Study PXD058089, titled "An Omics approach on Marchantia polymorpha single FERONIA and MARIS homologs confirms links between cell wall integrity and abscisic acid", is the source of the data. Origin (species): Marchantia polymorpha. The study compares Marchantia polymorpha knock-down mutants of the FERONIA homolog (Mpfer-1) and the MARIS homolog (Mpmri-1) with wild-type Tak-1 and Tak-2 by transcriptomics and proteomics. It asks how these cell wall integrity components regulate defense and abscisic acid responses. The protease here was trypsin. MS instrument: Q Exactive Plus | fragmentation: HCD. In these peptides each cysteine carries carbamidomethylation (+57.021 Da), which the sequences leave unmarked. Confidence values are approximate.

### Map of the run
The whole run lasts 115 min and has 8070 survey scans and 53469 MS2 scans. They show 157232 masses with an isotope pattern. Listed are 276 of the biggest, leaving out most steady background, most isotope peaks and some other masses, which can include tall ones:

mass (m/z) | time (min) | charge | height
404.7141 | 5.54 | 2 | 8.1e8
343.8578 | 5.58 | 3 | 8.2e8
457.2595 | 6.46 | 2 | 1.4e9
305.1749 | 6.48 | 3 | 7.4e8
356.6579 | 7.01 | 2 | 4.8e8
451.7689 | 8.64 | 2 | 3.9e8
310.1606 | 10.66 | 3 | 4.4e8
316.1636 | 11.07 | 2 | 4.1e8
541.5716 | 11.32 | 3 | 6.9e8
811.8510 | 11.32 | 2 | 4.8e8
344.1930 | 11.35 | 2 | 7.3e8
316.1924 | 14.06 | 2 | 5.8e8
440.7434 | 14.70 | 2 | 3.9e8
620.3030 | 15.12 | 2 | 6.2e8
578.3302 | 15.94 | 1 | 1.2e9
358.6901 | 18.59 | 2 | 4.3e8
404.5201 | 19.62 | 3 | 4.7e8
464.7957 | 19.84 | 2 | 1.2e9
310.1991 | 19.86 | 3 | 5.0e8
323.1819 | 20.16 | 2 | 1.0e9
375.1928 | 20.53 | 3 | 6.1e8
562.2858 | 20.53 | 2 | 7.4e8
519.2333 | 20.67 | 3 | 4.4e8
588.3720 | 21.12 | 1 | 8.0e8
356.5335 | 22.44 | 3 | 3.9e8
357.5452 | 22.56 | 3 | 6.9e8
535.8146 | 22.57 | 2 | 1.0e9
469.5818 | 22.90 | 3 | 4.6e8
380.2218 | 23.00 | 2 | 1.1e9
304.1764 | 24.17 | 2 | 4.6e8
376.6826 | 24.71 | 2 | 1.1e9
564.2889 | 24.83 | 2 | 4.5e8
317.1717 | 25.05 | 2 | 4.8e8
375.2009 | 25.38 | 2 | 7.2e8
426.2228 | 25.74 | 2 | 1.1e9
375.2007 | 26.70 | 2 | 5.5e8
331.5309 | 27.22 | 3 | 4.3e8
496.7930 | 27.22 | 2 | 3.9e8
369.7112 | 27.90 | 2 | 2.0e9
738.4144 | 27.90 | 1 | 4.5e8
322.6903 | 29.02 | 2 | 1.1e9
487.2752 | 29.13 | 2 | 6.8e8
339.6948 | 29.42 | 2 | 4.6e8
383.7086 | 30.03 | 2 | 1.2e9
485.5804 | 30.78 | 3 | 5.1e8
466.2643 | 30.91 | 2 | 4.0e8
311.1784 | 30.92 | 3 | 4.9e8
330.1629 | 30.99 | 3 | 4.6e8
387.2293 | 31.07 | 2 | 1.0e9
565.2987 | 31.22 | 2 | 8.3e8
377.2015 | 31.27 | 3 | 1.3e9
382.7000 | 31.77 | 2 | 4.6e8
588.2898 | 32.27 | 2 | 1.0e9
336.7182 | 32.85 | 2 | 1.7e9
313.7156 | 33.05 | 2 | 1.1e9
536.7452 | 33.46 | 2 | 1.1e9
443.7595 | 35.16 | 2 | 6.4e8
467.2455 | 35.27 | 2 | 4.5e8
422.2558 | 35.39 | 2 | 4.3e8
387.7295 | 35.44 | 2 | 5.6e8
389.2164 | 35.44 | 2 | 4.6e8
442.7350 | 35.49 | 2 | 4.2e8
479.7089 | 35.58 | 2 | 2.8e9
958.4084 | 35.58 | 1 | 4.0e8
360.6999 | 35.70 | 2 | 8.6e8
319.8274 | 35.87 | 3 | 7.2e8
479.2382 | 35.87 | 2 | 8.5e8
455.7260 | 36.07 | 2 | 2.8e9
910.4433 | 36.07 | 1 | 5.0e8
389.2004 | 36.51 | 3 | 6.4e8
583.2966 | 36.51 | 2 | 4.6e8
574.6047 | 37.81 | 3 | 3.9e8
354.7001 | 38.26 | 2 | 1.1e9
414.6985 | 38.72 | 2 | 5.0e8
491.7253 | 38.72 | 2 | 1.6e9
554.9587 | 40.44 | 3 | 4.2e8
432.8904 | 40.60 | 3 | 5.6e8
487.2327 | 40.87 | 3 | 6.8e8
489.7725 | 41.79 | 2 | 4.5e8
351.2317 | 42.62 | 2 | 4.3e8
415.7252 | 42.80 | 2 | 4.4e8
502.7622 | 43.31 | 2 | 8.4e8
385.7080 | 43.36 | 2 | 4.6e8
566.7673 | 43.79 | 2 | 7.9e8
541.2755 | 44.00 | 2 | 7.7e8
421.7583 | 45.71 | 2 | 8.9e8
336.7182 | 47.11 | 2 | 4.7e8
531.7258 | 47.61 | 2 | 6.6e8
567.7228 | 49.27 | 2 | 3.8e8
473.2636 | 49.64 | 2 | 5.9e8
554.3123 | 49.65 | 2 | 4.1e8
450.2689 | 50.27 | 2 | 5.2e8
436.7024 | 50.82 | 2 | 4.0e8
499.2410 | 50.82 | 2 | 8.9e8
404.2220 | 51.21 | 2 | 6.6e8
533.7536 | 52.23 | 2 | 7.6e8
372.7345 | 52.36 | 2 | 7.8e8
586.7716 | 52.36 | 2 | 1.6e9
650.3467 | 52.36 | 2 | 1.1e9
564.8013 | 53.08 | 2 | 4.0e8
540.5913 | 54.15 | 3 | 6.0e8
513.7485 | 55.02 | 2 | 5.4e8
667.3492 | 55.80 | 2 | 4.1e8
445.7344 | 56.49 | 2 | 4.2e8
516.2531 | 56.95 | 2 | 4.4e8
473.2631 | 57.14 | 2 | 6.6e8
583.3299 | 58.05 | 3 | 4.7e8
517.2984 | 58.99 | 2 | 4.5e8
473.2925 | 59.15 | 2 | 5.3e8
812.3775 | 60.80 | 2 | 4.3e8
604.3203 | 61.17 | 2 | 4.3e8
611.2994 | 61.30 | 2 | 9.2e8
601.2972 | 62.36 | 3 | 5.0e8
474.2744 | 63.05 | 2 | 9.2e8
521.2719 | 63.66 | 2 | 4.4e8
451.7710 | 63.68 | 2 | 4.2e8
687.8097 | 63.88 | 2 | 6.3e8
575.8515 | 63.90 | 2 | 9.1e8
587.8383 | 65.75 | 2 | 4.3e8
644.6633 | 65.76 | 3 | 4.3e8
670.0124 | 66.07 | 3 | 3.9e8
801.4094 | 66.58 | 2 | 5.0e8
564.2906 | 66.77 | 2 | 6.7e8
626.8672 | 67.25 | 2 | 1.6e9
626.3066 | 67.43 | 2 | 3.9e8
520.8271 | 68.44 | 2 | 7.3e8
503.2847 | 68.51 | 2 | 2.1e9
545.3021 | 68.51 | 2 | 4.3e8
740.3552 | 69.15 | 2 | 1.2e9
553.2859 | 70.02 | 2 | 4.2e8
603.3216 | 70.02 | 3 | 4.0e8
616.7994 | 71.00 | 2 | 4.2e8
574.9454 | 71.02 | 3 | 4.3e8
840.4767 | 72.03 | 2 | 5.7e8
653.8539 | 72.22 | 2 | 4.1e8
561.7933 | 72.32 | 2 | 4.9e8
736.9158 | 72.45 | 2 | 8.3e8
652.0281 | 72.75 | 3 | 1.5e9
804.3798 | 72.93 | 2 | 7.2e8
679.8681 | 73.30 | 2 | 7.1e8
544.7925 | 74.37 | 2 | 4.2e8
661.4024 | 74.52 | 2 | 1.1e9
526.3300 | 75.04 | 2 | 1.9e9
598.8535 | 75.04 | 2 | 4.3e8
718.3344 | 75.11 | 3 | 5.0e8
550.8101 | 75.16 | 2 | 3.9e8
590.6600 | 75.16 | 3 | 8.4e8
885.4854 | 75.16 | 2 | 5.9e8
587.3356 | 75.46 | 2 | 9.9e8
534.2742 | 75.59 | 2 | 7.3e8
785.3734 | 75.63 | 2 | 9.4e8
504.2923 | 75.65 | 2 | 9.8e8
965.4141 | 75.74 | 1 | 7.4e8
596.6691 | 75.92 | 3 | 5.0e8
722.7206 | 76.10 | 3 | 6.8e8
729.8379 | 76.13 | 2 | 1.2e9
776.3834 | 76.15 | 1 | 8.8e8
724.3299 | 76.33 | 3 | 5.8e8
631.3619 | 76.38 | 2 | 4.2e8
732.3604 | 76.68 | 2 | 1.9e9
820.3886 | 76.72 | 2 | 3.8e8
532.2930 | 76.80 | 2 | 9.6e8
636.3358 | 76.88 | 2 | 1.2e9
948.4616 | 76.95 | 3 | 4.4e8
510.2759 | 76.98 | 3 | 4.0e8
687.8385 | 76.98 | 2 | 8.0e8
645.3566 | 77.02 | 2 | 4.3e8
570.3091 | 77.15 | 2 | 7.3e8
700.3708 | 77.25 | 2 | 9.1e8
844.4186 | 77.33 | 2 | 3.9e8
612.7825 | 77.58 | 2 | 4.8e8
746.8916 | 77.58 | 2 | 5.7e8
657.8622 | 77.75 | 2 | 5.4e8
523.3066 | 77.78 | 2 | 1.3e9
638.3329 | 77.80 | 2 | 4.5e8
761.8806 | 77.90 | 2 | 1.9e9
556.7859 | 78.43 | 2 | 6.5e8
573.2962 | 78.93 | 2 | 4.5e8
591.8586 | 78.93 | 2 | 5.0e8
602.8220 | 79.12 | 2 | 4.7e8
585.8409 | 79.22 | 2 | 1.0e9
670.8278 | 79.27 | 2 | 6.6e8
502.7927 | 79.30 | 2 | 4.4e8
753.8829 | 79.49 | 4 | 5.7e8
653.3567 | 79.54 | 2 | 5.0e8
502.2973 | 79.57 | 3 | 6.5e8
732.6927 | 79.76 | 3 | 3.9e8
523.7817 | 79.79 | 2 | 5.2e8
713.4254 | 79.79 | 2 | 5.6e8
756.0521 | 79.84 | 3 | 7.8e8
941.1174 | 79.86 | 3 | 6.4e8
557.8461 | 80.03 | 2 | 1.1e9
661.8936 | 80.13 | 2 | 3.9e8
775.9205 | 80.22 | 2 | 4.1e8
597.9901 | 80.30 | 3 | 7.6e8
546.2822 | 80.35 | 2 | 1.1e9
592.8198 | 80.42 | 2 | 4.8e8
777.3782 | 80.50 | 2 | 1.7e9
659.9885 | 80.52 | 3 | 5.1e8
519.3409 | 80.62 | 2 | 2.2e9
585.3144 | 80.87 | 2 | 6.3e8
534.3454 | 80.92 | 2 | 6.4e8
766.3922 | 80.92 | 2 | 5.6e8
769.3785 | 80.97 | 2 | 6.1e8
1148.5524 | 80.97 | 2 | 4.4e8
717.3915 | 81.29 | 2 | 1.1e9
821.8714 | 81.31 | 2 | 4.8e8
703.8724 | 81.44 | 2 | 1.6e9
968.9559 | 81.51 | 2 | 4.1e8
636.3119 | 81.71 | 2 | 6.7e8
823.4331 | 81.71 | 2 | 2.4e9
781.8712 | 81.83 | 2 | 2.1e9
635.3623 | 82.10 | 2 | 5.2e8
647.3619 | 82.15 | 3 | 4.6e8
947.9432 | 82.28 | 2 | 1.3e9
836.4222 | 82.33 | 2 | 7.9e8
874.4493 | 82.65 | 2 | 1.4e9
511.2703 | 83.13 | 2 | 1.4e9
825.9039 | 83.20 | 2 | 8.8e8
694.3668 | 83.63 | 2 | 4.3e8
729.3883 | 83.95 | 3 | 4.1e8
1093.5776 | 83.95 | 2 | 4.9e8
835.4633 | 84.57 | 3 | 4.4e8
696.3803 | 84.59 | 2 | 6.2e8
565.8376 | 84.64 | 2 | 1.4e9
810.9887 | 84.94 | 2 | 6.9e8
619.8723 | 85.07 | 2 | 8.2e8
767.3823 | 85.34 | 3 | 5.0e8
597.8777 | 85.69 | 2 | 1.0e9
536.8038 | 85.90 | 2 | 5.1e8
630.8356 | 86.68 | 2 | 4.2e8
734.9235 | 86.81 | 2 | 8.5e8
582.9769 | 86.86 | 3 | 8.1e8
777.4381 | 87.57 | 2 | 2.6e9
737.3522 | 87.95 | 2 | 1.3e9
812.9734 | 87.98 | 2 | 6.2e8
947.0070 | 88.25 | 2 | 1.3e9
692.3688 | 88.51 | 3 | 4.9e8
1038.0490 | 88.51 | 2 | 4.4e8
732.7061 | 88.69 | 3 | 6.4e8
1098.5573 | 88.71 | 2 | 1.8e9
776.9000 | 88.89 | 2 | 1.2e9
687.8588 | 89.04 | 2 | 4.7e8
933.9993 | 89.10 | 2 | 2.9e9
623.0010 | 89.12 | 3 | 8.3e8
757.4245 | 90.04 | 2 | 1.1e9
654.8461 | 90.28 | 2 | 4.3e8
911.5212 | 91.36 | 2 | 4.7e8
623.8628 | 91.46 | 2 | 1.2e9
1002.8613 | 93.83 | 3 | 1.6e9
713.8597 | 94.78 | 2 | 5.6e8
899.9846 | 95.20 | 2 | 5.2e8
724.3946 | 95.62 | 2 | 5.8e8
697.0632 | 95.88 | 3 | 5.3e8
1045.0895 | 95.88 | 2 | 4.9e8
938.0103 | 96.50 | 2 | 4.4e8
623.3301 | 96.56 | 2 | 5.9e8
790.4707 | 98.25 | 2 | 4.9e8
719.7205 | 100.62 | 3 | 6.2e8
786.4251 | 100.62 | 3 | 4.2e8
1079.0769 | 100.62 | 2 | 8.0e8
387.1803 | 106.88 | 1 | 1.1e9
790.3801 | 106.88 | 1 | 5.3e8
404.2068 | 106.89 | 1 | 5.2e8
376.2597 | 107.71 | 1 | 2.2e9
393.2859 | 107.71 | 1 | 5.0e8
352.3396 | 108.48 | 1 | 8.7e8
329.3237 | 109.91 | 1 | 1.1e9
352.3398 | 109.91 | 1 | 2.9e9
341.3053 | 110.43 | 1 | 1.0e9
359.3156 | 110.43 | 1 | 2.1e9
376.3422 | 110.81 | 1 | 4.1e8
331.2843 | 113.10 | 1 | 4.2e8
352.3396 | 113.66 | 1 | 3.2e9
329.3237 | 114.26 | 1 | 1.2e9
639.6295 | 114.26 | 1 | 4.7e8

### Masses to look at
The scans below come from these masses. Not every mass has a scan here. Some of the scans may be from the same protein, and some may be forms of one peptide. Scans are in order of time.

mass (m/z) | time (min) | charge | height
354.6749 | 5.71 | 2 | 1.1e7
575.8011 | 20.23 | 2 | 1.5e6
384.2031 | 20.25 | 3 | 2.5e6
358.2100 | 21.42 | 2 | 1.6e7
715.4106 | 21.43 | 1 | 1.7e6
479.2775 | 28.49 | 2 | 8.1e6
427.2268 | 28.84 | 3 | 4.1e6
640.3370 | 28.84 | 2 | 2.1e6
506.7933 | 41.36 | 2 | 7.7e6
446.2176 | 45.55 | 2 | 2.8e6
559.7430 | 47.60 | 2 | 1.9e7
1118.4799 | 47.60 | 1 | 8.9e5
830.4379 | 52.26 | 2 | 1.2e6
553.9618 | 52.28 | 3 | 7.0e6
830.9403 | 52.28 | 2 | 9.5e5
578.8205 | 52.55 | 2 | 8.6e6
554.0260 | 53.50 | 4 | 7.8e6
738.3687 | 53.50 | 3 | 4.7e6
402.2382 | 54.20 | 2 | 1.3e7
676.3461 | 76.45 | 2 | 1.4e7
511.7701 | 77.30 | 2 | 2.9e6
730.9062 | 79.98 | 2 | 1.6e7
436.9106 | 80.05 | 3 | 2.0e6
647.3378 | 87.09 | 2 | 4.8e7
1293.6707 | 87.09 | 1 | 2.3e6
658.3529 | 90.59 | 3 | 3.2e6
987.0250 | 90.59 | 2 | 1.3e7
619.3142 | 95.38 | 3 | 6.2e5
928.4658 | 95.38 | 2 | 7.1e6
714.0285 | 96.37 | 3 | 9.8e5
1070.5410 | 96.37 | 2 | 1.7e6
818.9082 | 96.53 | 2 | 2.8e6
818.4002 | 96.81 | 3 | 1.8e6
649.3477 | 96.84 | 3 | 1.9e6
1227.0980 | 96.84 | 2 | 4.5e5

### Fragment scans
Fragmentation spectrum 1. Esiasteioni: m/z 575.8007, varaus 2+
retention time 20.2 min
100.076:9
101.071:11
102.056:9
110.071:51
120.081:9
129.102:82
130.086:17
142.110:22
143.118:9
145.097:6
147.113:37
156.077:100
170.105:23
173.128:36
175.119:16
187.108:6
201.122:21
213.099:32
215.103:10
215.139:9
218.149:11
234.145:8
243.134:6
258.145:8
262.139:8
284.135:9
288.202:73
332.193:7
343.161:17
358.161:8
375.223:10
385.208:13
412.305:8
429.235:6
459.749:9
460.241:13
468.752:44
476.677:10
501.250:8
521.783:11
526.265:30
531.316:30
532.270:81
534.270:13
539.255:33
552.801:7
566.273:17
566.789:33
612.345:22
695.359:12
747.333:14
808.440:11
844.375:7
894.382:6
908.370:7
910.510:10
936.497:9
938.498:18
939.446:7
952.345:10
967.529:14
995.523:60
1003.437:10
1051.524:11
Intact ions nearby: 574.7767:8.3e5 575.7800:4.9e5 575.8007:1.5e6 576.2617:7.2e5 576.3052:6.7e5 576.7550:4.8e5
Labelled peaks:
101.071 → imm(Q)
110.071 → imm(H)
156.077 → y1
187.108 → a2
213.099 → y2
215.103 → b2
284.135 → y3
343.161 → b3
459.749 → y9-H2O++
460.241 → y9-NH3++
468.752 → y9++
526.265 → y10++
539.255 → y6
566.789 → precursor-H2O++
612.345 → b5
695.359 → y7
808.440 → y8
910.510 → a9
936.497 → y9
938.498 → b9
967.529 → a10
995.523 → b10
1051.524 → y10
Suggested sequence: VDQLRPGTAGH
Confidence: 99%

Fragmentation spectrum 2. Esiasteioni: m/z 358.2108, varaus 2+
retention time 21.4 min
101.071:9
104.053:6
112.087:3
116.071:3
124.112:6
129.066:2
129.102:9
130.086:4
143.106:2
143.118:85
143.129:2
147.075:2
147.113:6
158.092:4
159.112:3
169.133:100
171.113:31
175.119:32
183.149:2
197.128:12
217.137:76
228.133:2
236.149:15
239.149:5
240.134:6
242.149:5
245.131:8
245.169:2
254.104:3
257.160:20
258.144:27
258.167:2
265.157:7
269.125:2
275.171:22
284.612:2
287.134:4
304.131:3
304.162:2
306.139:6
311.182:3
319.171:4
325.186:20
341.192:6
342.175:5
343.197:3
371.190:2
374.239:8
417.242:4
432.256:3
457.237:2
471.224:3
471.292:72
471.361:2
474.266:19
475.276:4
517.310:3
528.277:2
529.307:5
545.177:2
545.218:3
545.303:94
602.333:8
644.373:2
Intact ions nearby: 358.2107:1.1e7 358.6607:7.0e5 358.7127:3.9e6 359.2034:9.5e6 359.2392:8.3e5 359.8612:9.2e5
Labelled peaks:
112.087 → imm(R-NH3)
143.118 → a2
158.092 → y1-NH3
171.113 → b2
175.119 → y1
228.133 → internal VAG
242.149 → b3
287.134 → y2-NH3
304.162 → y2
371.190 → internal AGLE
417.242 → y3
457.237 → y4-NH3
474.266 → y4
528.277 → y5-NH3
545.303 → y5
644.373 → y6
Suggested sequence: AVAGLER
Confidence: 90%

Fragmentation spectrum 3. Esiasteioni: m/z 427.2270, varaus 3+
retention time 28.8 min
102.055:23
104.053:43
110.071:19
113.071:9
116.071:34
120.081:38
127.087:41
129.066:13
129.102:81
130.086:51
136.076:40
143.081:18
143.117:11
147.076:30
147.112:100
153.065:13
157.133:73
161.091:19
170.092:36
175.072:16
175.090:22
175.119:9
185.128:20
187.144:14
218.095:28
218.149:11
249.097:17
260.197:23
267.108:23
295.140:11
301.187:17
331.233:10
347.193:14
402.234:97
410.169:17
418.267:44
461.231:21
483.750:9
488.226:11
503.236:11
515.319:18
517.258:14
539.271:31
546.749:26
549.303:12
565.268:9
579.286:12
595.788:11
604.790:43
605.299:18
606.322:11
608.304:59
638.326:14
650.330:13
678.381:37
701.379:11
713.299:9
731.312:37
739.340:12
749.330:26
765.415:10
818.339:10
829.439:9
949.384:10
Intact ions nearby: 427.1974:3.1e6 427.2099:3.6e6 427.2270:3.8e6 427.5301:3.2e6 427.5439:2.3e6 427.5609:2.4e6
Labelled peaks:
102.055 → imm(E)
110.071 → imm(H)
129.102 → y1-H2O
130.086 → y1-NH3
147.112 → y1
157.133 → a2
185.128 → b2
218.149 → y2
402.234 → y4
483.750 → y9++
517.258 → y5
539.271 → y10-H2O++
579.286 → b5
650.330 → b6
701.379 → y7
829.439 → y8
Suggested sequence: ALEHQALDPSAK
Confidence: 99%
Apparently also in the isolation window: AMREEGGMSAIK [z=3] - y2 260.197, y3 331.233, y4 418.267, b4 488.226, y5 549.303, y6 606.322, b7 731.312, b9 949.384

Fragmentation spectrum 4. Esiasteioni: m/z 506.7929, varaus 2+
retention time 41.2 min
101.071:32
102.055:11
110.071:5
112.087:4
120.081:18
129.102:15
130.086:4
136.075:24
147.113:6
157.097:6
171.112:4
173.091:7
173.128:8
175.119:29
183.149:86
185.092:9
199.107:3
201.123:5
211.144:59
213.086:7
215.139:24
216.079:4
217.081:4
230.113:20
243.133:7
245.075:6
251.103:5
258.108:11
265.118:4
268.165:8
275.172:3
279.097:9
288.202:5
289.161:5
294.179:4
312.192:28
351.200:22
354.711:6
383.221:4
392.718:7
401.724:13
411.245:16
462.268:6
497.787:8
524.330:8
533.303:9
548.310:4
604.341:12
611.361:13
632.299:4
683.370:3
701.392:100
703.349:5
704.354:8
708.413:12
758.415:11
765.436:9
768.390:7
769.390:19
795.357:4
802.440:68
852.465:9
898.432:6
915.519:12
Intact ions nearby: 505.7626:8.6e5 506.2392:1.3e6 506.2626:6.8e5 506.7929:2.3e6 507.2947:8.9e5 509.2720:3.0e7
Labelled peaks:
112.087 → imm(R-NH3)
171.112 → internal TP-CO
173.128 → internal SL-CO
175.119 → y1
183.149 → a2
199.107 → internal TP
201.123 → internal SL
211.144 → b2
215.139 → internal IT
230.113 → internal AAS
288.202 → y2
294.179 → b3-H2O
312.192 → b3
351.200 → y7++
392.718 → y8-H2O++
401.724 → y8++
462.268 → y4
497.787 → precursor-H2O++
533.303 → y5
604.341 → y6
701.392 → y7
802.440 → y8
915.519 → y9
Suggested sequence: PITPAASSLR
Confidence: 99%

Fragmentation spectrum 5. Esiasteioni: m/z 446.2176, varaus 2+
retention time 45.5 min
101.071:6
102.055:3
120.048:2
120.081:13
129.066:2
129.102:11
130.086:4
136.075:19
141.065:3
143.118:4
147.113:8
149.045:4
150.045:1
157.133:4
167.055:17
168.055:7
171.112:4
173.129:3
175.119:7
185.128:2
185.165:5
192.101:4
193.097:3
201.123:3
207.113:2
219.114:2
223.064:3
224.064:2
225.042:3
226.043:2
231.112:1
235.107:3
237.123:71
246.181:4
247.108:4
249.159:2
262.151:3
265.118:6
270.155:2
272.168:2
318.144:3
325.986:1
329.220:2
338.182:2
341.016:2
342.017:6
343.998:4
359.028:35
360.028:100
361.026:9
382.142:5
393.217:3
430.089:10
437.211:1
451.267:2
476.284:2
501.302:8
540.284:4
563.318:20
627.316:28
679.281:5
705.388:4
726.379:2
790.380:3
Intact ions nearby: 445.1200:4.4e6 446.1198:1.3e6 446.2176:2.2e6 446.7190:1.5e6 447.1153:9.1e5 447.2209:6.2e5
Labelled peaks:
120.081 → imm(F)
129.102 → y1-H2O
130.086 → y1-NH3
136.075 → imm(Y)
147.113 → y1
237.123 → a2
246.181 → y2
247.108 → b2-H2O
265.118 → b2
329.220 → y3-CH4SO
382.142 → internal SFM[Oxidation]
393.217 → y3
437.211 → precursor-H2O++
476.284 → y4-CH4SO
540.284 → y4
563.318 → y5-CH4SO
627.316 → y5
726.379 → y6-CH4SO
790.380 → y6
Suggested sequence: TYSFM[Oxidation]VK
Confidence: 99%

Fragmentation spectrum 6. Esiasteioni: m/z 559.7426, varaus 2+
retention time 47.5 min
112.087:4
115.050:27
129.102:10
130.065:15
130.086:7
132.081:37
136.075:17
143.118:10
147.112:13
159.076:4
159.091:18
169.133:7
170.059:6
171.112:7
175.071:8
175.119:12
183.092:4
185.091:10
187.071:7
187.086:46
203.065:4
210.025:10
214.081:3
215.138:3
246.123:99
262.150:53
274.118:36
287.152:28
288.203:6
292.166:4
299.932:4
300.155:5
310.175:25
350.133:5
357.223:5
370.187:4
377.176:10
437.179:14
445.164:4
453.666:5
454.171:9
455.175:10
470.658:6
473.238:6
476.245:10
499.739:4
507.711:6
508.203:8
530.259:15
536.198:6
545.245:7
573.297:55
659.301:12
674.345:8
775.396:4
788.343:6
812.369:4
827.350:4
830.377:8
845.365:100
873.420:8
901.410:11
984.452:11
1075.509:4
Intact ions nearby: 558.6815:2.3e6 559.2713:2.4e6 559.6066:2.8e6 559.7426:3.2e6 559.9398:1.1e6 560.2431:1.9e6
Labelled peaks:
129.102 → y1-H2O
130.086 → y1-NH3
136.075 → imm(Y)
147.112 → y1
159.091 → imm(W)
246.123 → a2
274.118 → b2
292.166 → y2-H2O
310.175 → y2
350.133 → internal EGY
473.238 → y3
507.711 → y8-NH3++
530.259 → y4
659.301 → y5
788.343 → y6
827.350 → y7-H2O
845.365 → y7
Suggested sequence: SWGEEGYYK
Confidence: 99%

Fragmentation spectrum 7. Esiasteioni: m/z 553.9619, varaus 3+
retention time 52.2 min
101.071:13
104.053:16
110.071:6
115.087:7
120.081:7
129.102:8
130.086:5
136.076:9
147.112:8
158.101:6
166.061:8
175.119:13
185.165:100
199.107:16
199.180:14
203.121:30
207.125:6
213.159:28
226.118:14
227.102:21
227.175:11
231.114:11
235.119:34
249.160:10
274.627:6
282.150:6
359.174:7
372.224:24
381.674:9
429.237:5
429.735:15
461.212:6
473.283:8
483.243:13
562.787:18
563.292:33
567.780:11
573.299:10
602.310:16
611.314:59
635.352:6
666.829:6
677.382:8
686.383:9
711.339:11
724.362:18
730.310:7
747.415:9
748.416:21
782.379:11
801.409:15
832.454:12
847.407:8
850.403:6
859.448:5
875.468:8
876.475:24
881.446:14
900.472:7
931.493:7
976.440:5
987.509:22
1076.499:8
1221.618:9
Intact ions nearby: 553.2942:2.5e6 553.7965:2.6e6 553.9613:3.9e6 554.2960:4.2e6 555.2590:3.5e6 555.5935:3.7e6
Labelled peaks:
101.071 → imm(Q)
110.071 → imm(H)
129.102 → y1-H2O
130.086 → y1-NH3
147.112 → y1
185.165 → a2
213.159 → b2
372.224 → y3
461.212 → internal PEPH
483.243 → y13+++
562.787 → y10++
573.299 → y5
602.310 → y11-H2O++
611.314 → y11++
666.829 → y12-H2O++
686.383 → y6
724.362 → y13++
801.409 → y7
900.472 → y8
987.509 → y9
1221.618 → y11
Suggested sequence: LVPEPHSVDLSNPQK
Confidence: 99%

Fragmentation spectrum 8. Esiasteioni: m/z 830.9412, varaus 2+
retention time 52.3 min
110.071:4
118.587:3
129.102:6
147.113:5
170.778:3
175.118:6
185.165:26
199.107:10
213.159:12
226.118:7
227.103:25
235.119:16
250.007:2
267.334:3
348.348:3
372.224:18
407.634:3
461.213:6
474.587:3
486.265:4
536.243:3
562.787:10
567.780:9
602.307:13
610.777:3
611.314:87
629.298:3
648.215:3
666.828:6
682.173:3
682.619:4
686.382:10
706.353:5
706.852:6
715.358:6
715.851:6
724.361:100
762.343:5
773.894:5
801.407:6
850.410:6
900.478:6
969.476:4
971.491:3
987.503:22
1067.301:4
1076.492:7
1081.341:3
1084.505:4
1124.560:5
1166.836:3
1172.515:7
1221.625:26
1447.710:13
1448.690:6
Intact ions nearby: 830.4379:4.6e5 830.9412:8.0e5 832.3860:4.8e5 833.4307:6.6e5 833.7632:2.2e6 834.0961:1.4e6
Labelled peaks:
110.071 → imm(H)
129.102 → y1-H2O
147.113 → y1
185.165 → a2
199.107 → internal PE-CO
213.159 → b2
226.118 → internal PQ
227.103 → internal PE
235.119 → internal PH
372.224 → y3
461.213 → internal PEPH
486.265 → y4
536.243 → internal PHSVD
562.787 → y10++
602.307 → y11-H2O++
611.314 → y11++
666.828 → y12-H2O++
686.382 → y6
715.358 → y13-H2O++
715.851 → y13-NH3++
724.361 → y13++
773.894 → y14++
801.407 → y7
900.478 → y8
987.503 → y9
1124.560 → y10
1221.625 → y11
1447.710 → y13
Suggested sequence: LVPEPHSVDLSNPQK selected as M+1
Confidence: 99%

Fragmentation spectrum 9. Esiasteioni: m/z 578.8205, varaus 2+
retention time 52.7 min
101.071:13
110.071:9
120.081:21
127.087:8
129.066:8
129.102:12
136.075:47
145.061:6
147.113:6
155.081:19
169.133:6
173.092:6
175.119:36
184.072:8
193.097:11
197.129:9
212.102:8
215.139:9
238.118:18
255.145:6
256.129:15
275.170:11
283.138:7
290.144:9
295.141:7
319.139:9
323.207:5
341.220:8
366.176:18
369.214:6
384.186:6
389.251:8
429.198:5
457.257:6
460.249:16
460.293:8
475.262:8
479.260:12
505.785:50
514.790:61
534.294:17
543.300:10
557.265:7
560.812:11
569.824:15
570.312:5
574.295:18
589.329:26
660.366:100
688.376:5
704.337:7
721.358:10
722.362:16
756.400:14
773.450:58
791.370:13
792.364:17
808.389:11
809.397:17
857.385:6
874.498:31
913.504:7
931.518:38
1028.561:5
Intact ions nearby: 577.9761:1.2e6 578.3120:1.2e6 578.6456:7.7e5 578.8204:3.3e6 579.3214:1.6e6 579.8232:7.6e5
Labelled peaks:
101.071 → a2
127.087 → internal GP-CO
129.066 → b2
155.081 → internal GP
173.092 → internal AT
175.119 → y1
197.129 → internal TI-H2O
212.102 → internal GPG
215.139 → internal TI
238.118 → internal PGT-H2O
255.145 → a4
256.129 → internal PGT
283.138 → b4
366.176 → b5-H2O
369.214 → internal PGTI
384.186 → b5
389.251 → y3
457.257 → y9-H2O++
479.260 → b6-H2O
505.785 → y10-H2O++
514.790 → y10++
534.294 → y11-H2O++
543.300 → y11++
589.329 → y5
660.366 → y6
773.450 → y7
874.498 → y8
913.504 → y9-H2O
931.518 → y9
Suggested sequence: AGPGTIAEATIR
Confidence: 99%

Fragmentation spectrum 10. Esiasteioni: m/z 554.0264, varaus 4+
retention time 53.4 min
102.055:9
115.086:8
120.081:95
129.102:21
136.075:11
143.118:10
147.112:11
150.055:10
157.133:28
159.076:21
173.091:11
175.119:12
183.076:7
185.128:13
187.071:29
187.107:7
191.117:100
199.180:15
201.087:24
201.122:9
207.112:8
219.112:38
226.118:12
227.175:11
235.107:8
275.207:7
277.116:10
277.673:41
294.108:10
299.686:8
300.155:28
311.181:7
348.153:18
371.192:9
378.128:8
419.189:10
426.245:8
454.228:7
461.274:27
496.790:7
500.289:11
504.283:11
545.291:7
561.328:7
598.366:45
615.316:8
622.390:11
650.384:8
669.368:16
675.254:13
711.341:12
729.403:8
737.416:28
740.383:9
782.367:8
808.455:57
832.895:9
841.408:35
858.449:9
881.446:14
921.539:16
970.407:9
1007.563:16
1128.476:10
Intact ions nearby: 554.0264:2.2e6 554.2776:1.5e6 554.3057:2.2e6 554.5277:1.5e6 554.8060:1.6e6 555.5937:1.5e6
Labelled peaks:
102.055 → imm(E)
120.081 → imm(F)
129.102 → y1-H2O
147.112 → y1
191.117 → a2
219.112 → b2
277.673 → y5++
311.181 → internal PGR
348.153 → b3
419.189 → b4
454.228 → internal PQLD
504.283 → y9++
669.368 → y6
740.383 → y13++
832.895 → y15-NH3++
841.408 → y15++
1007.563 → y9
Suggested sequence: AFEAISDDDKNPQLDPGRPK
Confidence: 90%
Apparently also in the isolation window: DALADALYKK [z=2] - b2 187.071, y2 275.207, b3 300.155, b4 371.192, y5 622.390, y6 737.416, y7 808.455, y8 921.539

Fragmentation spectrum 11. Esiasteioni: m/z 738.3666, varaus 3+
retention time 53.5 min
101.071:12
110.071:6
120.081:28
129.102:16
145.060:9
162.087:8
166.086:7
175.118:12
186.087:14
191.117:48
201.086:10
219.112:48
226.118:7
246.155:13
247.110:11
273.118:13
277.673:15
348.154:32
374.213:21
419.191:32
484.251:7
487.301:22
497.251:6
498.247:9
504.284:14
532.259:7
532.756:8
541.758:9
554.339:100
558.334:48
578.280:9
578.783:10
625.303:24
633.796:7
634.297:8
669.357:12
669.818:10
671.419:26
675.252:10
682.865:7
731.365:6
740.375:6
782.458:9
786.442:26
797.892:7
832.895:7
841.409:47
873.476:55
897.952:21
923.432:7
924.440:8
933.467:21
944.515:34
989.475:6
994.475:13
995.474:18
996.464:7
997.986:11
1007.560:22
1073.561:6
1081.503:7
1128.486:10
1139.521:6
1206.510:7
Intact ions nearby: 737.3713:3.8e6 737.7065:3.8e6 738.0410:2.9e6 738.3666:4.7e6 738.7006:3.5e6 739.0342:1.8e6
The same neutral mass as scan 10, in a different charge state and at about the same time. The peaks in common include that scan's b2, b3, b4, y5++, y9, y9++, y13++ and y15++.
Labelled peaks:
101.071 → imm(Q)
120.081 → imm(F)
129.102 → y1-H2O
191.117 → a2
201.086 → internal EA
219.112 → b2
226.118 → internal PQ
277.673 → y5++
348.154 → b3
419.191 → b4
504.284 → y9++
554.339 → y5
682.865 → y12++
740.375 → y13++
797.892 → y14++
832.895 → y15-NH3++
841.409 → y15++
897.952 → y16++
933.467 → y17++
989.475 → y18-NH3++
997.986 → y18++
1007.560 → y9
Suggested sequence: AFEAISDDDKNPQLDPGRPK
Confidence: 99%
Apparently also in the isolation window: VM[Oxidation]IHQPSGGASGQASDIAIQAR [z=3] - y1 175.118, y2 246.155, b2 247.110, y3 374.213, y4 487.301, b4 497.251, y5 558.334, y6 671.419, y7 786.442, y8 873.476, b9 923.432, y9 944.515, b10 994.475, b11 1081.503

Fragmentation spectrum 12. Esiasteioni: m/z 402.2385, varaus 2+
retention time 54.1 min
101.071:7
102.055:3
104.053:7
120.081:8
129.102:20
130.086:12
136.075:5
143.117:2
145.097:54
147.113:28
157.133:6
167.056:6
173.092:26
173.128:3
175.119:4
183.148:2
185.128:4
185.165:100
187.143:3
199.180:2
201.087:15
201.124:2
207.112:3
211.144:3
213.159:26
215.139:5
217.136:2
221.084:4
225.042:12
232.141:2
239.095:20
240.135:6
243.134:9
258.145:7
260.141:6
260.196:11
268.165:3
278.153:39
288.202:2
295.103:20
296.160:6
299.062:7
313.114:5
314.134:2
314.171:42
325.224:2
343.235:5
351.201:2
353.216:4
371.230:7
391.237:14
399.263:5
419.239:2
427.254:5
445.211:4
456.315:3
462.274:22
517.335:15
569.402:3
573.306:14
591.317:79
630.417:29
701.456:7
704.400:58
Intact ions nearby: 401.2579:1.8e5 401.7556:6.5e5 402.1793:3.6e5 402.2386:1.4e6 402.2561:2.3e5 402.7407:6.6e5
Labelled peaks:
102.055 → imm(E)
104.053 → imm(M)
129.102 → y1-H2O
130.086 → y1-NH3
147.113 → y1
157.133 → internal AL-CO
173.092 → internal EA-CO
185.128 → internal AL
185.165 → a2
201.087 → internal EA
213.159 → b2
215.139 → internal LE-CO
243.134 → internal LE
260.141 → y2-H2O
278.153 → y2
296.160 → y5++
314.171 → internal LEA
391.237 → y3
427.254 → internal LEAL
445.211 → internal EALM
462.274 → y4
573.306 → y5-H2O
591.317 → y5
704.400 → y6
Suggested sequence: VLEALMK
Confidence: 99%

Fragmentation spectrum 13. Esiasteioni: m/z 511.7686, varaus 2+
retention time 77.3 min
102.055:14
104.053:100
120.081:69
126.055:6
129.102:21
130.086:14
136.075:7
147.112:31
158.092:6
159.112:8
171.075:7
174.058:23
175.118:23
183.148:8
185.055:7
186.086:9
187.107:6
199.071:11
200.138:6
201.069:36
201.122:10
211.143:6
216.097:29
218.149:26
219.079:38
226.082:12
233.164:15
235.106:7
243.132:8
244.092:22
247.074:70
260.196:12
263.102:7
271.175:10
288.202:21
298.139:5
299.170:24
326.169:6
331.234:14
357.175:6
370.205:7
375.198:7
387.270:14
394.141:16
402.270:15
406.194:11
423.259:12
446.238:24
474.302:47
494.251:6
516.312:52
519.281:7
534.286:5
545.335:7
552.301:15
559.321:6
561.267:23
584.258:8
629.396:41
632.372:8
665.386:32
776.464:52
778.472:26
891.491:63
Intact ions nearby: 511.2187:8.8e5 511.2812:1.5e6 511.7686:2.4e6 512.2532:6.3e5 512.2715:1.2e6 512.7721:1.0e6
Labelled peaks:
104.053 → imm(M)
120.081 → imm(F)
129.102 → y1-H2O
130.086 → y1-NH3
147.112 → y1
158.092 → internal NA-CO
186.086 → internal NA
200.138 → y2-H2O
201.122 → y2-NH3
218.149 → y2
219.079 → a2
235.106 → internal DF-CO
247.074 → b2
263.102 → internal DF
299.170 → internal INA
331.234 → y3
370.205 → internal NAIA
394.141 → b3
402.270 → y4
446.238 → internal FINA
516.312 → y5
629.396 → y6
776.464 → y7
891.491 → y8
Suggested sequence: MDFINAIAK
Confidence: 99%

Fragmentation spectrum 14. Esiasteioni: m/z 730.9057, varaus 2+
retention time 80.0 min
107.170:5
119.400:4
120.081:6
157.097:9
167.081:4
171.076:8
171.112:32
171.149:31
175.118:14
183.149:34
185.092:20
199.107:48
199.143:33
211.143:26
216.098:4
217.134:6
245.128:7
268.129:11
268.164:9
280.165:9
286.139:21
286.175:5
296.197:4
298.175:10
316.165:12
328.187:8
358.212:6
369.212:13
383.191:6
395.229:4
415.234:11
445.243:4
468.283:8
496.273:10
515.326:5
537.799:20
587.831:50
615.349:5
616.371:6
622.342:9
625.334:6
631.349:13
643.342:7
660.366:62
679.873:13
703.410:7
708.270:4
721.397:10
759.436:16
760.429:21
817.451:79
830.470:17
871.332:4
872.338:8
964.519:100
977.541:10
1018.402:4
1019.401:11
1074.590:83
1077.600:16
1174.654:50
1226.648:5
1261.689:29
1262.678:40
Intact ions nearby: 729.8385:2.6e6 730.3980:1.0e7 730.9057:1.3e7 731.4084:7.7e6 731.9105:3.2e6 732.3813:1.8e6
Labelled peaks:
120.081 → imm(F)
171.149 → a2
175.118 → y1
199.143 → b2
268.129 → internal STP-H2O
268.164 → b3-H2O
286.139 → internal STP
286.175 → b3
316.165 → internal PFA
369.212 → b4-H2O
415.234 → internal PFAV
537.799 → y10++
631.349 → b6
643.342 → y6-NH3
660.366 → y6
759.436 → y7
830.470 → y8
977.541 → y9
1074.590 → y10
1262.678 → y12
Suggested sequence: VVSTPFAVPSSLTR
Confidence: 99%

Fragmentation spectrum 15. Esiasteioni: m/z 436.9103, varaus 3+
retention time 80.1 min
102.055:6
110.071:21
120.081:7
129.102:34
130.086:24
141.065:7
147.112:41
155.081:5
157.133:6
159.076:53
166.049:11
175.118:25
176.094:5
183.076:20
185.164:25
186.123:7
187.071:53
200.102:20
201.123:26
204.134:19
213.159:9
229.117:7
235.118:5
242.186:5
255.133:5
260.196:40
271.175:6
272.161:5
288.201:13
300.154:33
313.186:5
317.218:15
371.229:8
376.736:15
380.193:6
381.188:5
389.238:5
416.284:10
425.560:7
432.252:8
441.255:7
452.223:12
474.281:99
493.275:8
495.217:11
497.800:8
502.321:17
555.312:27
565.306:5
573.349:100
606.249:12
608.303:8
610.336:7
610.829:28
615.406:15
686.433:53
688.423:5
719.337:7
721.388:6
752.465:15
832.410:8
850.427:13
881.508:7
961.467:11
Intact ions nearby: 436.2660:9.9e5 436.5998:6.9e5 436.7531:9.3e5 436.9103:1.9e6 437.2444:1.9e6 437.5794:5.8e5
Labelled peaks:
102.055 → imm(E)
110.071 → imm(H)
129.102 → y1-H2O
130.086 → y1-NH3
147.112 → y1
183.076 → b2-NH3
200.102 → b2
242.186 → y2-H2O
260.196 → y2
371.229 → y3-H2O
376.736 → y6++
380.193 → internal LEH
389.238 → y3
432.252 → y7-H2O++
441.255 → y7++
493.275 → internal LEHL
495.217 → internal DLEH
497.800 → y8++
502.321 → y4
555.312 → y9++
610.336 → y10-H2O++
610.829 → y10-NH3++
615.406 → y5
752.465 → y6
881.508 → y7
Suggested sequence: AQDLEHLLELK
Confidence: 99%

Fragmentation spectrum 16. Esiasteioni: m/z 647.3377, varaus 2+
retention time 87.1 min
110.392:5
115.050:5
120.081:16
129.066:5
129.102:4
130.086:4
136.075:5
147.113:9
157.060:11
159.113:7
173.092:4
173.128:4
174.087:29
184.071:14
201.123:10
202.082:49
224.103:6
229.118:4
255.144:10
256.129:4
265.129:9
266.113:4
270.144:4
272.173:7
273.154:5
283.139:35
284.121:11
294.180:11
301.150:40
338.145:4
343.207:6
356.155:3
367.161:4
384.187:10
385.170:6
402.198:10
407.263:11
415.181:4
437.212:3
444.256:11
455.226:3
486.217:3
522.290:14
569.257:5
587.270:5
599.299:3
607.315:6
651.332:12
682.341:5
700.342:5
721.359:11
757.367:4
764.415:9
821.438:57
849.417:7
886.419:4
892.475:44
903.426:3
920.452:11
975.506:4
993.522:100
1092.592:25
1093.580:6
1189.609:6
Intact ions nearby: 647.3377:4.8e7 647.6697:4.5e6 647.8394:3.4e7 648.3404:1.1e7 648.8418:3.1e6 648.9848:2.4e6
Labelled peaks:
120.081 → imm(F)
129.066 → internal AG
129.102 → y1-H2O
130.086 → y1-NH3
147.113 → y1
173.092 → internal TA
173.128 → internal VT-CO
174.087 → a2
184.071 → b2-H2O
201.123 → internal VT
202.082 → b2
229.118 → internal DL
273.154 → a3
283.139 → b3-H2O
284.121 → b3-NH3
294.180 → y2
301.150 → b3
384.187 → b4-H2O
385.170 → b4-NH3
402.198 → b4
407.263 → y3
415.181 → internal GLED
455.226 → b5-H2O
522.290 → y4
651.332 → y5
764.415 → y6
821.438 → y7
892.475 → y8
975.506 → y9-H2O
993.522 → y9
1092.592 → y10
Suggested sequence: NSVTAGLEDLFK
Confidence: 99%

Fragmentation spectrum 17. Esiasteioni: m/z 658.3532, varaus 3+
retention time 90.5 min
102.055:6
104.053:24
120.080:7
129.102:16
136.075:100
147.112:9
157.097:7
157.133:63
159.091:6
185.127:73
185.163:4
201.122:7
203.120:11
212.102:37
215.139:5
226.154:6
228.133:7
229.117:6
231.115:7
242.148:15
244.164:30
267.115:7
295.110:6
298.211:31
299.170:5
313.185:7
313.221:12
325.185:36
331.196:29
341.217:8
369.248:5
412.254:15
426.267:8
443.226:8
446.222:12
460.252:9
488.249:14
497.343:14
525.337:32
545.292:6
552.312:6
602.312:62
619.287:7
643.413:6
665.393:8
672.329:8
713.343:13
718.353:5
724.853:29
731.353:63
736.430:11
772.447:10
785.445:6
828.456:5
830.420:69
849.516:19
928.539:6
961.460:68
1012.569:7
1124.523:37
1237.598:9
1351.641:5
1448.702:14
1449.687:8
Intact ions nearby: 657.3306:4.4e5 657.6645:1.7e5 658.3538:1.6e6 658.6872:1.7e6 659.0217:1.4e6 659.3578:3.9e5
Labelled peaks:
102.055 → imm(E)
104.053 → imm(M)
129.102 → y1-H2O
136.075 → imm(Y)
147.112 → y1
157.097 → y3-H2O++
157.133 → a2
185.127 → b2
201.122 → internal VE-CO
203.120 → internal MV-CO
212.102 → internal PN
226.154 → y2-H2O
228.133 → internal NL
229.117 → internal VE
231.115 → internal MV
242.148 → internal LAG
244.164 → y2
267.115 → internal YM-CO
295.110 → internal YM
298.211 → b3
313.185 → y3-H2O
325.185 → internal PNL
331.196 → y3
341.217 → internal LAGV
369.248 → b4
426.267 → b5
446.222 → y4
488.249 → internal PNLY
497.343 → a6
525.337 → b6
545.292 → y5
602.312 → y6
619.287 → internal PNLYM
713.343 → y7-H2O
718.353 → internal PNLYMV
724.853 → y13++
731.353 → y7
736.430 → b8
830.420 → y8
849.516 → b9
961.460 → y9
1012.569 → b10
1124.523 → y10
1237.598 → y11
1351.641 → y12
1448.702 → y13
Suggested sequence: ALLAGVPNLYMVEGVDSPK
Confidence: 99%

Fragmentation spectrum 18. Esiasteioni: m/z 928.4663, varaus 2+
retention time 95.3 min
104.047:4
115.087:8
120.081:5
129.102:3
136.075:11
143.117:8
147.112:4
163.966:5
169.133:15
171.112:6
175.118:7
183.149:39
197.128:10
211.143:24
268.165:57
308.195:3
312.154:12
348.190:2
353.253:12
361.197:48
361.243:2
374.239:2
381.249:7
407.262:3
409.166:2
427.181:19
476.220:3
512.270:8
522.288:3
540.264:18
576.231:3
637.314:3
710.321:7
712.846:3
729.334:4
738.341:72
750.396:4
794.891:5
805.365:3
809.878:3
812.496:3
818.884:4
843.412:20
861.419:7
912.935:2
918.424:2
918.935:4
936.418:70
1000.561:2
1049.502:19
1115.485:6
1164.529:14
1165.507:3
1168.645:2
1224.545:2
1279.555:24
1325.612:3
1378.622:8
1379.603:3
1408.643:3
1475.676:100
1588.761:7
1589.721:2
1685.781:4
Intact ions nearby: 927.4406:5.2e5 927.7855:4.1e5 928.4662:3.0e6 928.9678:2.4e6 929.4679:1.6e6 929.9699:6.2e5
Labelled peaks:
120.081 → imm(F)
143.117 → a2
169.133 → internal PV-CO
171.112 → b2
175.118 → y1
183.149 → internal LP-CO
197.128 → internal PV
211.143 → internal LP
268.165 → b3
308.195 → internal PLP
312.154 → internal PVD
353.253 → a4
361.197 → y2
381.249 → b4
407.262 → internal PLPV
427.181 → internal PVDD
476.220 → y3
522.288 → internal PLPVD
540.264 → internal PVDDL
576.231 → internal PESFD
637.314 → internal PLPVDD
710.321 → y5
729.334 → y12-H2O++
738.341 → y12++
794.891 → y13++
843.412 → y14++
936.418 → y7
1049.502 → y8
1164.529 → y9
1279.555 → y10
1378.622 → y11
1475.676 → y12
1588.761 → y13
Suggested sequence: GLPLPVDDLPESFDWR
Confidence: 99%

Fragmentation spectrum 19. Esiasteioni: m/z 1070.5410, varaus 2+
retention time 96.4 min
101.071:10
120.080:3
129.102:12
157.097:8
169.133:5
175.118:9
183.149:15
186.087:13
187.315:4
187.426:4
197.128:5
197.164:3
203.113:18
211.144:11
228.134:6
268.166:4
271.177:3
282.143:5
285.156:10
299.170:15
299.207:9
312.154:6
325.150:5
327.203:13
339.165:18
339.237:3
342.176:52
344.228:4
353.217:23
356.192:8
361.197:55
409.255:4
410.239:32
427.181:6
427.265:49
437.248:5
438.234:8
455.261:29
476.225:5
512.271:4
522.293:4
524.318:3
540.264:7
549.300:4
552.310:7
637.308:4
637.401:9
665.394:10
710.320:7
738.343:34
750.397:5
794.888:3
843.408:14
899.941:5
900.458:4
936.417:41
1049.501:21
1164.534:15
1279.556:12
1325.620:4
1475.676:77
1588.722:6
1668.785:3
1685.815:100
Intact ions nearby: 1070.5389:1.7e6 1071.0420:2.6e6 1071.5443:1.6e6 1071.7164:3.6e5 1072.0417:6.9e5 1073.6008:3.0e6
Compared with scan 18, this peptide measures about 284.15 Da heavier. The peaks in common include that scan's y7, y8, y9, y10, y12, y12++, y13++ and y14++. Shifted by that mass: that scan's b2 to 455.261 (b5 here), b3 to 552.310 (b6 here), b4 to 665.394 (b7 here).
Labelled peaks:
101.071 → imm(Q)
120.080 → imm(F)
129.102 → a2
157.097 → b2
169.133 → internal PV-CO
175.118 → y1
183.149 → internal LP-CO
186.087 → internal QG
197.128 → internal PV
211.144 → internal LP
228.134 → internal VQ
268.166 → internal GLP
285.156 → b3
299.170 → internal QGL
312.154 → internal PVD
325.150 → b4-NH3
342.176 → b4
361.197 → y2
427.181 → internal PVDD
427.265 → a5
437.248 → b5-H2O
438.234 → b5-NH3
455.261 → b5
476.225 → y3
522.293 → internal PLPVD
524.318 → a6
540.264 → internal PVDDL
552.310 → b6
637.401 → a7
665.394 → b7
710.320 → y5
738.343 → y12++
794.888 → y13++
843.408 → y14++
899.941 → y15++
936.417 → y7
1049.501 → y8
1164.534 → y9
1279.556 → y10
1475.676 → y12
1668.785 → y14-NH3
1685.815 → y14
Suggested sequence: GVQGLPLPVDDLPESFDWR
Confidence: 99%

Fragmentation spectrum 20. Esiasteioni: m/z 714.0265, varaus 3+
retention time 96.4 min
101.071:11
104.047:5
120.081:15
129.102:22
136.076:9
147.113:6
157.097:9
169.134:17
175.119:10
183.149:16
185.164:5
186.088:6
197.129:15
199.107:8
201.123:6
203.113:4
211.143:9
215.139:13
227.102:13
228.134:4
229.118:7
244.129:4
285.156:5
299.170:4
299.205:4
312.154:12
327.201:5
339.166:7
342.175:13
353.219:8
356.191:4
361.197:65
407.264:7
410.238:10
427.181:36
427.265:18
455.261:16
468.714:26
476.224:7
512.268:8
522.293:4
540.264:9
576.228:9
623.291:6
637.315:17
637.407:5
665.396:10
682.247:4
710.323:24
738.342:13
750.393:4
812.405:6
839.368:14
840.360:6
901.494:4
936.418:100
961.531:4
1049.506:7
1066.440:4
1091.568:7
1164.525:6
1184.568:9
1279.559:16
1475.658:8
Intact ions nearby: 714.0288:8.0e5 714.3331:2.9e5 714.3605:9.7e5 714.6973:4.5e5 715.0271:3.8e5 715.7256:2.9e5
Same neutral mass as scan 19, at another charge and at about the same time. Recurring here: scan 19's y2, y3, y5, y7, y8, y9, y10 and y12++.
Labelled peaks:
101.071 → imm(Q)
120.081 → imm(F)
129.102 → a2
157.097 → b2
169.134 → internal PV-CO
175.119 → y1
183.149 → internal LP-CO
186.088 → internal QG
197.129 → internal PV
199.107 → internal PE-CO
201.123 → internal DL-CO
211.143 → internal LP
227.102 → internal PE
228.134 → internal VQ
229.118 → internal DL
285.156 → b3
299.170 → internal QGL
312.154 → y4++
342.175 → b4
361.197 → y2
407.264 → internal PLPV
427.181 → internal PVDD
427.265 → a5
455.261 → b5
468.714 → y7++
476.224 → y3
522.293 → internal PLPVD
540.264 → internal PVDDL
576.228 → internal PESFD
623.291 → y4
637.315 → internal PLPVDD
665.396 → b7
710.323 → y5
738.342 → y12++
839.368 → y6
936.418 → y7
1049.506 → y8
1091.568 → b11
1164.525 → y9
1279.559 → y10
Suggested sequence: GVQGLPLPVDDLPESFDWR
Confidence: 99%

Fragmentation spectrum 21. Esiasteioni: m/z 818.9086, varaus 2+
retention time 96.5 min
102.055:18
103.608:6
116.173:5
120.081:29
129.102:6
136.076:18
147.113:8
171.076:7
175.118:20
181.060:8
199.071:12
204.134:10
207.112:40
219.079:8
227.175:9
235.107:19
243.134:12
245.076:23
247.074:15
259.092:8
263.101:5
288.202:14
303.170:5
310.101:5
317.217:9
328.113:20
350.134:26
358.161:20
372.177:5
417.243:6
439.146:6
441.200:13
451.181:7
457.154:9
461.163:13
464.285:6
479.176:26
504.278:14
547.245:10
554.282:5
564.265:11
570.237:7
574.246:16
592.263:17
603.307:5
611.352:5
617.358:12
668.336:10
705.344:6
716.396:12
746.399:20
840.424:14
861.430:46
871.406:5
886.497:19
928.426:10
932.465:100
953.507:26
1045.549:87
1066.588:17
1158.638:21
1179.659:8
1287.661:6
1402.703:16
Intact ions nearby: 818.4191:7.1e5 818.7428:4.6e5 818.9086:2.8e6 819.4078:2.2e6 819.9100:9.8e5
Labelled peaks:
102.055 → imm(E)
120.081 → imm(F)
175.118 → y1
207.112 → a2
227.175 → internal LL
235.107 → b2
243.134 → internal EL
245.076 → internal DE
263.101 → internal FD
288.202 → y2
350.134 → b3
358.161 → internal DEL
417.243 → y3
451.181 → a4
461.163 → b4-H2O
479.176 → b4
504.278 → y4
564.265 → a5
574.246 → b5-H2O
592.263 → b5
617.358 → y5
705.344 → b6
746.399 → y6
861.430 → y7
932.465 → y8
1045.549 → y9
1158.638 → y10
1287.661 → y11
1402.703 → y12
Suggested sequence: SFDELLADELSELR
Confidence: 99%

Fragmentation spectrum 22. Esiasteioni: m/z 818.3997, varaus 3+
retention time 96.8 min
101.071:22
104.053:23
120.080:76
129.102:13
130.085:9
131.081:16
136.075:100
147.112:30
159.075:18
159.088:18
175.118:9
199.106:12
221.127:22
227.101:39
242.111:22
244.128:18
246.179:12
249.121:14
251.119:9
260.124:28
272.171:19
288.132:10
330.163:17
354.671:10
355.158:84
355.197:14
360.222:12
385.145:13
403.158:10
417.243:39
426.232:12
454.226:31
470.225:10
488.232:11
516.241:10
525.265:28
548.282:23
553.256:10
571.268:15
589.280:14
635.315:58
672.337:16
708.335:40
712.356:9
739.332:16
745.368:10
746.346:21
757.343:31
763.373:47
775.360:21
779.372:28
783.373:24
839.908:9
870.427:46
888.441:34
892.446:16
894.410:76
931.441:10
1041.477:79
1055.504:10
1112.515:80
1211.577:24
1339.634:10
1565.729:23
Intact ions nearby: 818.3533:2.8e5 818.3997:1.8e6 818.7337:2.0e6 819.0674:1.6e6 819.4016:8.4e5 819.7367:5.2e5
Labelled peaks:
101.071 → imm(Q)
104.053 → imm(M)
120.080 → imm(F)
129.102 → y1-H2O
130.085 → y1-NH3
131.081 → a2
147.112 → y1
159.075 → b2
159.088 → imm(W)
199.106 → internal PE-CO
227.101 → internal PE
242.111 → b3-H2O
246.179 → y2
260.124 → b3
288.132 → internal TW
330.163 → internal TLD
355.158 → internal PEQ
355.197 → b4-H2O
360.222 → y3
385.145 → internal DTW-H2O
403.158 → internal DTW
417.243 → y4
454.226 → internal PEQV
470.225 → b5-H2O
488.232 → b5
516.241 → internal LDTW
525.265 → internal PEQVA
548.282 → y5
571.268 → b6-H2O
589.280 → b6
635.315 → y6
745.368 → y7-H2O
746.346 → y7-NH3
757.343 → b7-H2O
763.373 → y7
775.360 → b7
783.373 → y14++
839.908 → y15++
870.427 → b8-H2O
888.441 → b8
894.410 → y8
1041.477 → y9
1112.515 → y10
1211.577 → y11
1339.634 → y12
1565.729 → y14
Suggested sequence: SATLDTWLPEQVAFMQSMGNVK
Confidence: 99%

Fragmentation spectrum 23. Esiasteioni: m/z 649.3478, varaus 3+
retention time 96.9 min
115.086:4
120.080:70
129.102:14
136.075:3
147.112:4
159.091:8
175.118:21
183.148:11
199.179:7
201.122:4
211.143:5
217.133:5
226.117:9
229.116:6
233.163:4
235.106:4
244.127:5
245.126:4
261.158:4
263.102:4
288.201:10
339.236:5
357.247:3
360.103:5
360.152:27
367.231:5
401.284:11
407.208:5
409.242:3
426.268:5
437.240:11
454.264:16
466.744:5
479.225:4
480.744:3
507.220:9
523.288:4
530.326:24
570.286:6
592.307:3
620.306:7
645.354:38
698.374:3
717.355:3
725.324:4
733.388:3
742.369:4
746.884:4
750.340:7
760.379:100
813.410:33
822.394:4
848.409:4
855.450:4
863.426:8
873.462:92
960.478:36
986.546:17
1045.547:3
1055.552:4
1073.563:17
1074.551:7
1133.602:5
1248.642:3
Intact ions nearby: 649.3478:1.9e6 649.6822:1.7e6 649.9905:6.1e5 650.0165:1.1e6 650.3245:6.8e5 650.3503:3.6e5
Labelled peaks:
120.080 → imm(F)
175.118 → y1
183.148 → internal PI-CO
201.122 → internal LD-CO
211.143 → internal PI
217.133 → internal PF-CO
226.117 → b2-H2O
229.116 → internal LD
233.163 → internal FL-CO
235.106 → internal FD-CO
244.127 → b2
245.126 → internal PF
261.158 → internal FL
263.102 → internal FD
288.201 → y2
339.236 → internal KPI
360.103 → internal DDE
360.152 → internal PFD
401.284 → y3
407.208 → b7++
426.268 → a4
437.240 → y7++
454.264 → b4
480.744 → b8++
507.220 → internal PFDF
530.326 → y4
570.286 → internal PIPFD
620.306 → internal PFDFL
645.354 → y5
717.355 → internal PIPFDF
733.388 → internal PFDFLL
742.369 → y6-H2O
746.884 → y12++
760.379 → y6
813.410 → b7
855.450 → y7-H2O
873.462 → y7
960.478 → b8
986.546 → y8
1055.552 → b9-H2O
1073.563 → b9
1248.642 → y10
Suggested sequence: DKPIPFDFLLDDELIR
Confidence: 99%

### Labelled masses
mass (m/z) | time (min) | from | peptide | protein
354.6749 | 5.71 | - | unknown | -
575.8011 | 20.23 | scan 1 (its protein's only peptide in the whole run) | VDQLRPGTAGH | Single-stranded DNA binding protein Ssb-like OB fold domain-containing protein (A0A176W285) (rests on one peptide)
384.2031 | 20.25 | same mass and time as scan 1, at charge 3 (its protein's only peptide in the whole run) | VDQLRPGTAGH | Single-stranded DNA binding protein Ssb-like OB fold domain-containing protein (A0A176W285) (rests on one peptide)
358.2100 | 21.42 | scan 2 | AVAGLER | Pyridoxal phosphate homeostasis protein (A0AAF6APE3)
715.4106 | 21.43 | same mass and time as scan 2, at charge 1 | AVAGLER | Pyridoxal phosphate homeostasis protein (A0AAF6APE3)
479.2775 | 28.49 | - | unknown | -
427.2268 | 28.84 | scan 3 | ALEHQALDPSAK | Uncharacterized protein (A0A2R6W9Q0)
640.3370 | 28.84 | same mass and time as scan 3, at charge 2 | ALEHQALDPSAK | Uncharacterized protein (A0A2R6W9Q0)
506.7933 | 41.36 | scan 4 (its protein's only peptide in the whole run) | PITPAASSLR | Microtubule-associated protein RP/EB family member 1C (A0AAF6AWA9) (rests on one peptide)
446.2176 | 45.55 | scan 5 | TYSFM[Oxidation]VK | monogalactosyldiacylglycerol synthase (A0A176VXL3)
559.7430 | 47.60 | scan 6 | SWGEEGYYK | Uncharacterized protein (A0A2R6W9Q0)
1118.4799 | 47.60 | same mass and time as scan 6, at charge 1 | SWGEEGYYK | Uncharacterized protein (A0A2R6W9Q0)
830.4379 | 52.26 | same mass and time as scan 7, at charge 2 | LVPEPHSVDLSNPQK | THUMP domain-containing protein (A0A176VUW6)
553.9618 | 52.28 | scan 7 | LVPEPHSVDLSNPQK | THUMP domain-containing protein (A0A176VUW6)
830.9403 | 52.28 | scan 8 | LVPEPHSVDLSNPQK selected as M+1 | THUMP domain-containing protein (A0A176VUW6)
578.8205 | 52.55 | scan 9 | AGPGTIAEATIR | monogalactosyldiacylglycerol synthase (A0A176VXL3)
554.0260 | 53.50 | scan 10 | AFEAISDDDKNPQLDPGRPK | monogalactosyldiacylglycerol synthase (A0A176VXL3)
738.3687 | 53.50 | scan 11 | AFEAISDDDKNPQLDPGRPK | monogalactosyldiacylglycerol synthase (A0A176VXL3)
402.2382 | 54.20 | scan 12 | VLEALMK | Arf-GAP domain-containing protein (A0A176WIJ5)
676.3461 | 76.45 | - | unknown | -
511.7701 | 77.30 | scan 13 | MDFINAIAK | THUMP domain-containing protein (A0A176VUW6)
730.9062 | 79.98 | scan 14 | VVSTPFAVPSSLTR | Ribosome biogenesis protein WDR12 homolog (A0A176VE62)
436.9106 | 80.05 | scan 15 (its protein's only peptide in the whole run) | AQDLEHLLELK | RCK N-terminal domain-containing protein (A0AAF6BN40) (rests on one peptide)
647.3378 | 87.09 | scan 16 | NSVTAGLEDLFK | Arf-GAP domain-containing protein (A0A176WIJ5)
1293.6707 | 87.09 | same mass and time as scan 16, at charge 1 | NSVTAGLEDLFK | Arf-GAP domain-containing protein (A0A176WIJ5)
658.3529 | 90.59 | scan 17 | ALLAGVPNLYMVEGVDSPK | Pyridoxal phosphate homeostasis protein (A0AAF6APE3)
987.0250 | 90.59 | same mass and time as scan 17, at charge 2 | ALLAGVPNLYMVEGVDSPK | Pyridoxal phosphate homeostasis protein (A0AAF6APE3)
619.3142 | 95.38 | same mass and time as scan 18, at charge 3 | GLPLPVDDLPESFDWR | Uncharacterized protein (A0A2R6W9Q0)
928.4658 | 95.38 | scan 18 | GLPLPVDDLPESFDWR | Uncharacterized protein (A0A2R6W9Q0)
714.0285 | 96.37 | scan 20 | GVQGLPLPVDDLPESFDWR | Uncharacterized protein (A0A2R6W9Q0)
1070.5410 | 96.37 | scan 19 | GVQGLPLPVDDLPESFDWR | Uncharacterized protein (A0A2R6W9Q0)
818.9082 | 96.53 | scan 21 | SFDELLADELSELR | THUMP domain-containing protein (A0A176VUW6)
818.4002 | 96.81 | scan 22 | SATLDTWLPEQVAFMQSMGNVK | Arf-GAP domain-containing protein (A0A176WIJ5)
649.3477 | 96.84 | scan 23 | DKPIPFDFLLDDELIR | Ribosome biogenesis protein WDR12 homolog (A0A176VE62)
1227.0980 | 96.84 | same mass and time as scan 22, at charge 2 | SATLDTWLPEQVAFMQSMGNVK | Arf-GAP domain-containing protein (A0A176WIJ5)

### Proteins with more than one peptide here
- Scans 2 and 17: 2 peptides of Pyridoxal phosphate homeostasis protein (Mp_1g12520, A0AAF6APE3). These scans cover residues 117-135 and 143-149 of its 266 residues.
- Scans 3, 6, 18, 19 and 20: 4 peptides of Uncharacterized protein (MARPO_0122s0009, A0A2R6W9Q0). These scans cover residues 91-102, 132-150 and 342-350 of its 375 residues.
- Scans 5, 9, 10 and 11: 3 peptides of monogalactosyldiacylglycerol synthase (AXG93_3217s1070, A0A176VXL3). These scans cover residues 155-174, 228-234 and 463-474 of its 566 residues.
- Scans 7, 8, 13 and 21: 3 peptides of THUMP domain-containing protein (AXG93_2752s2300, A0A176VUW6). These scans cover residues 190-203 and 330-353 of its 397 residues.
- Scans 12, 16 and 22: 3 peptides of Arf-GAP domain-containing protein (AXG93_1793s1020, A0A176WIJ5). These scans cover residues 20-26, 72-93 and 373-384 of its 614 residues.
- Scans 14 and 23: 2 peptides of Ribosome biogenesis protein WDR12 homolog (AXG93_1944s1030, A0A176VE62). These scans cover residues 31-44 and 58-73 of its 457 residues.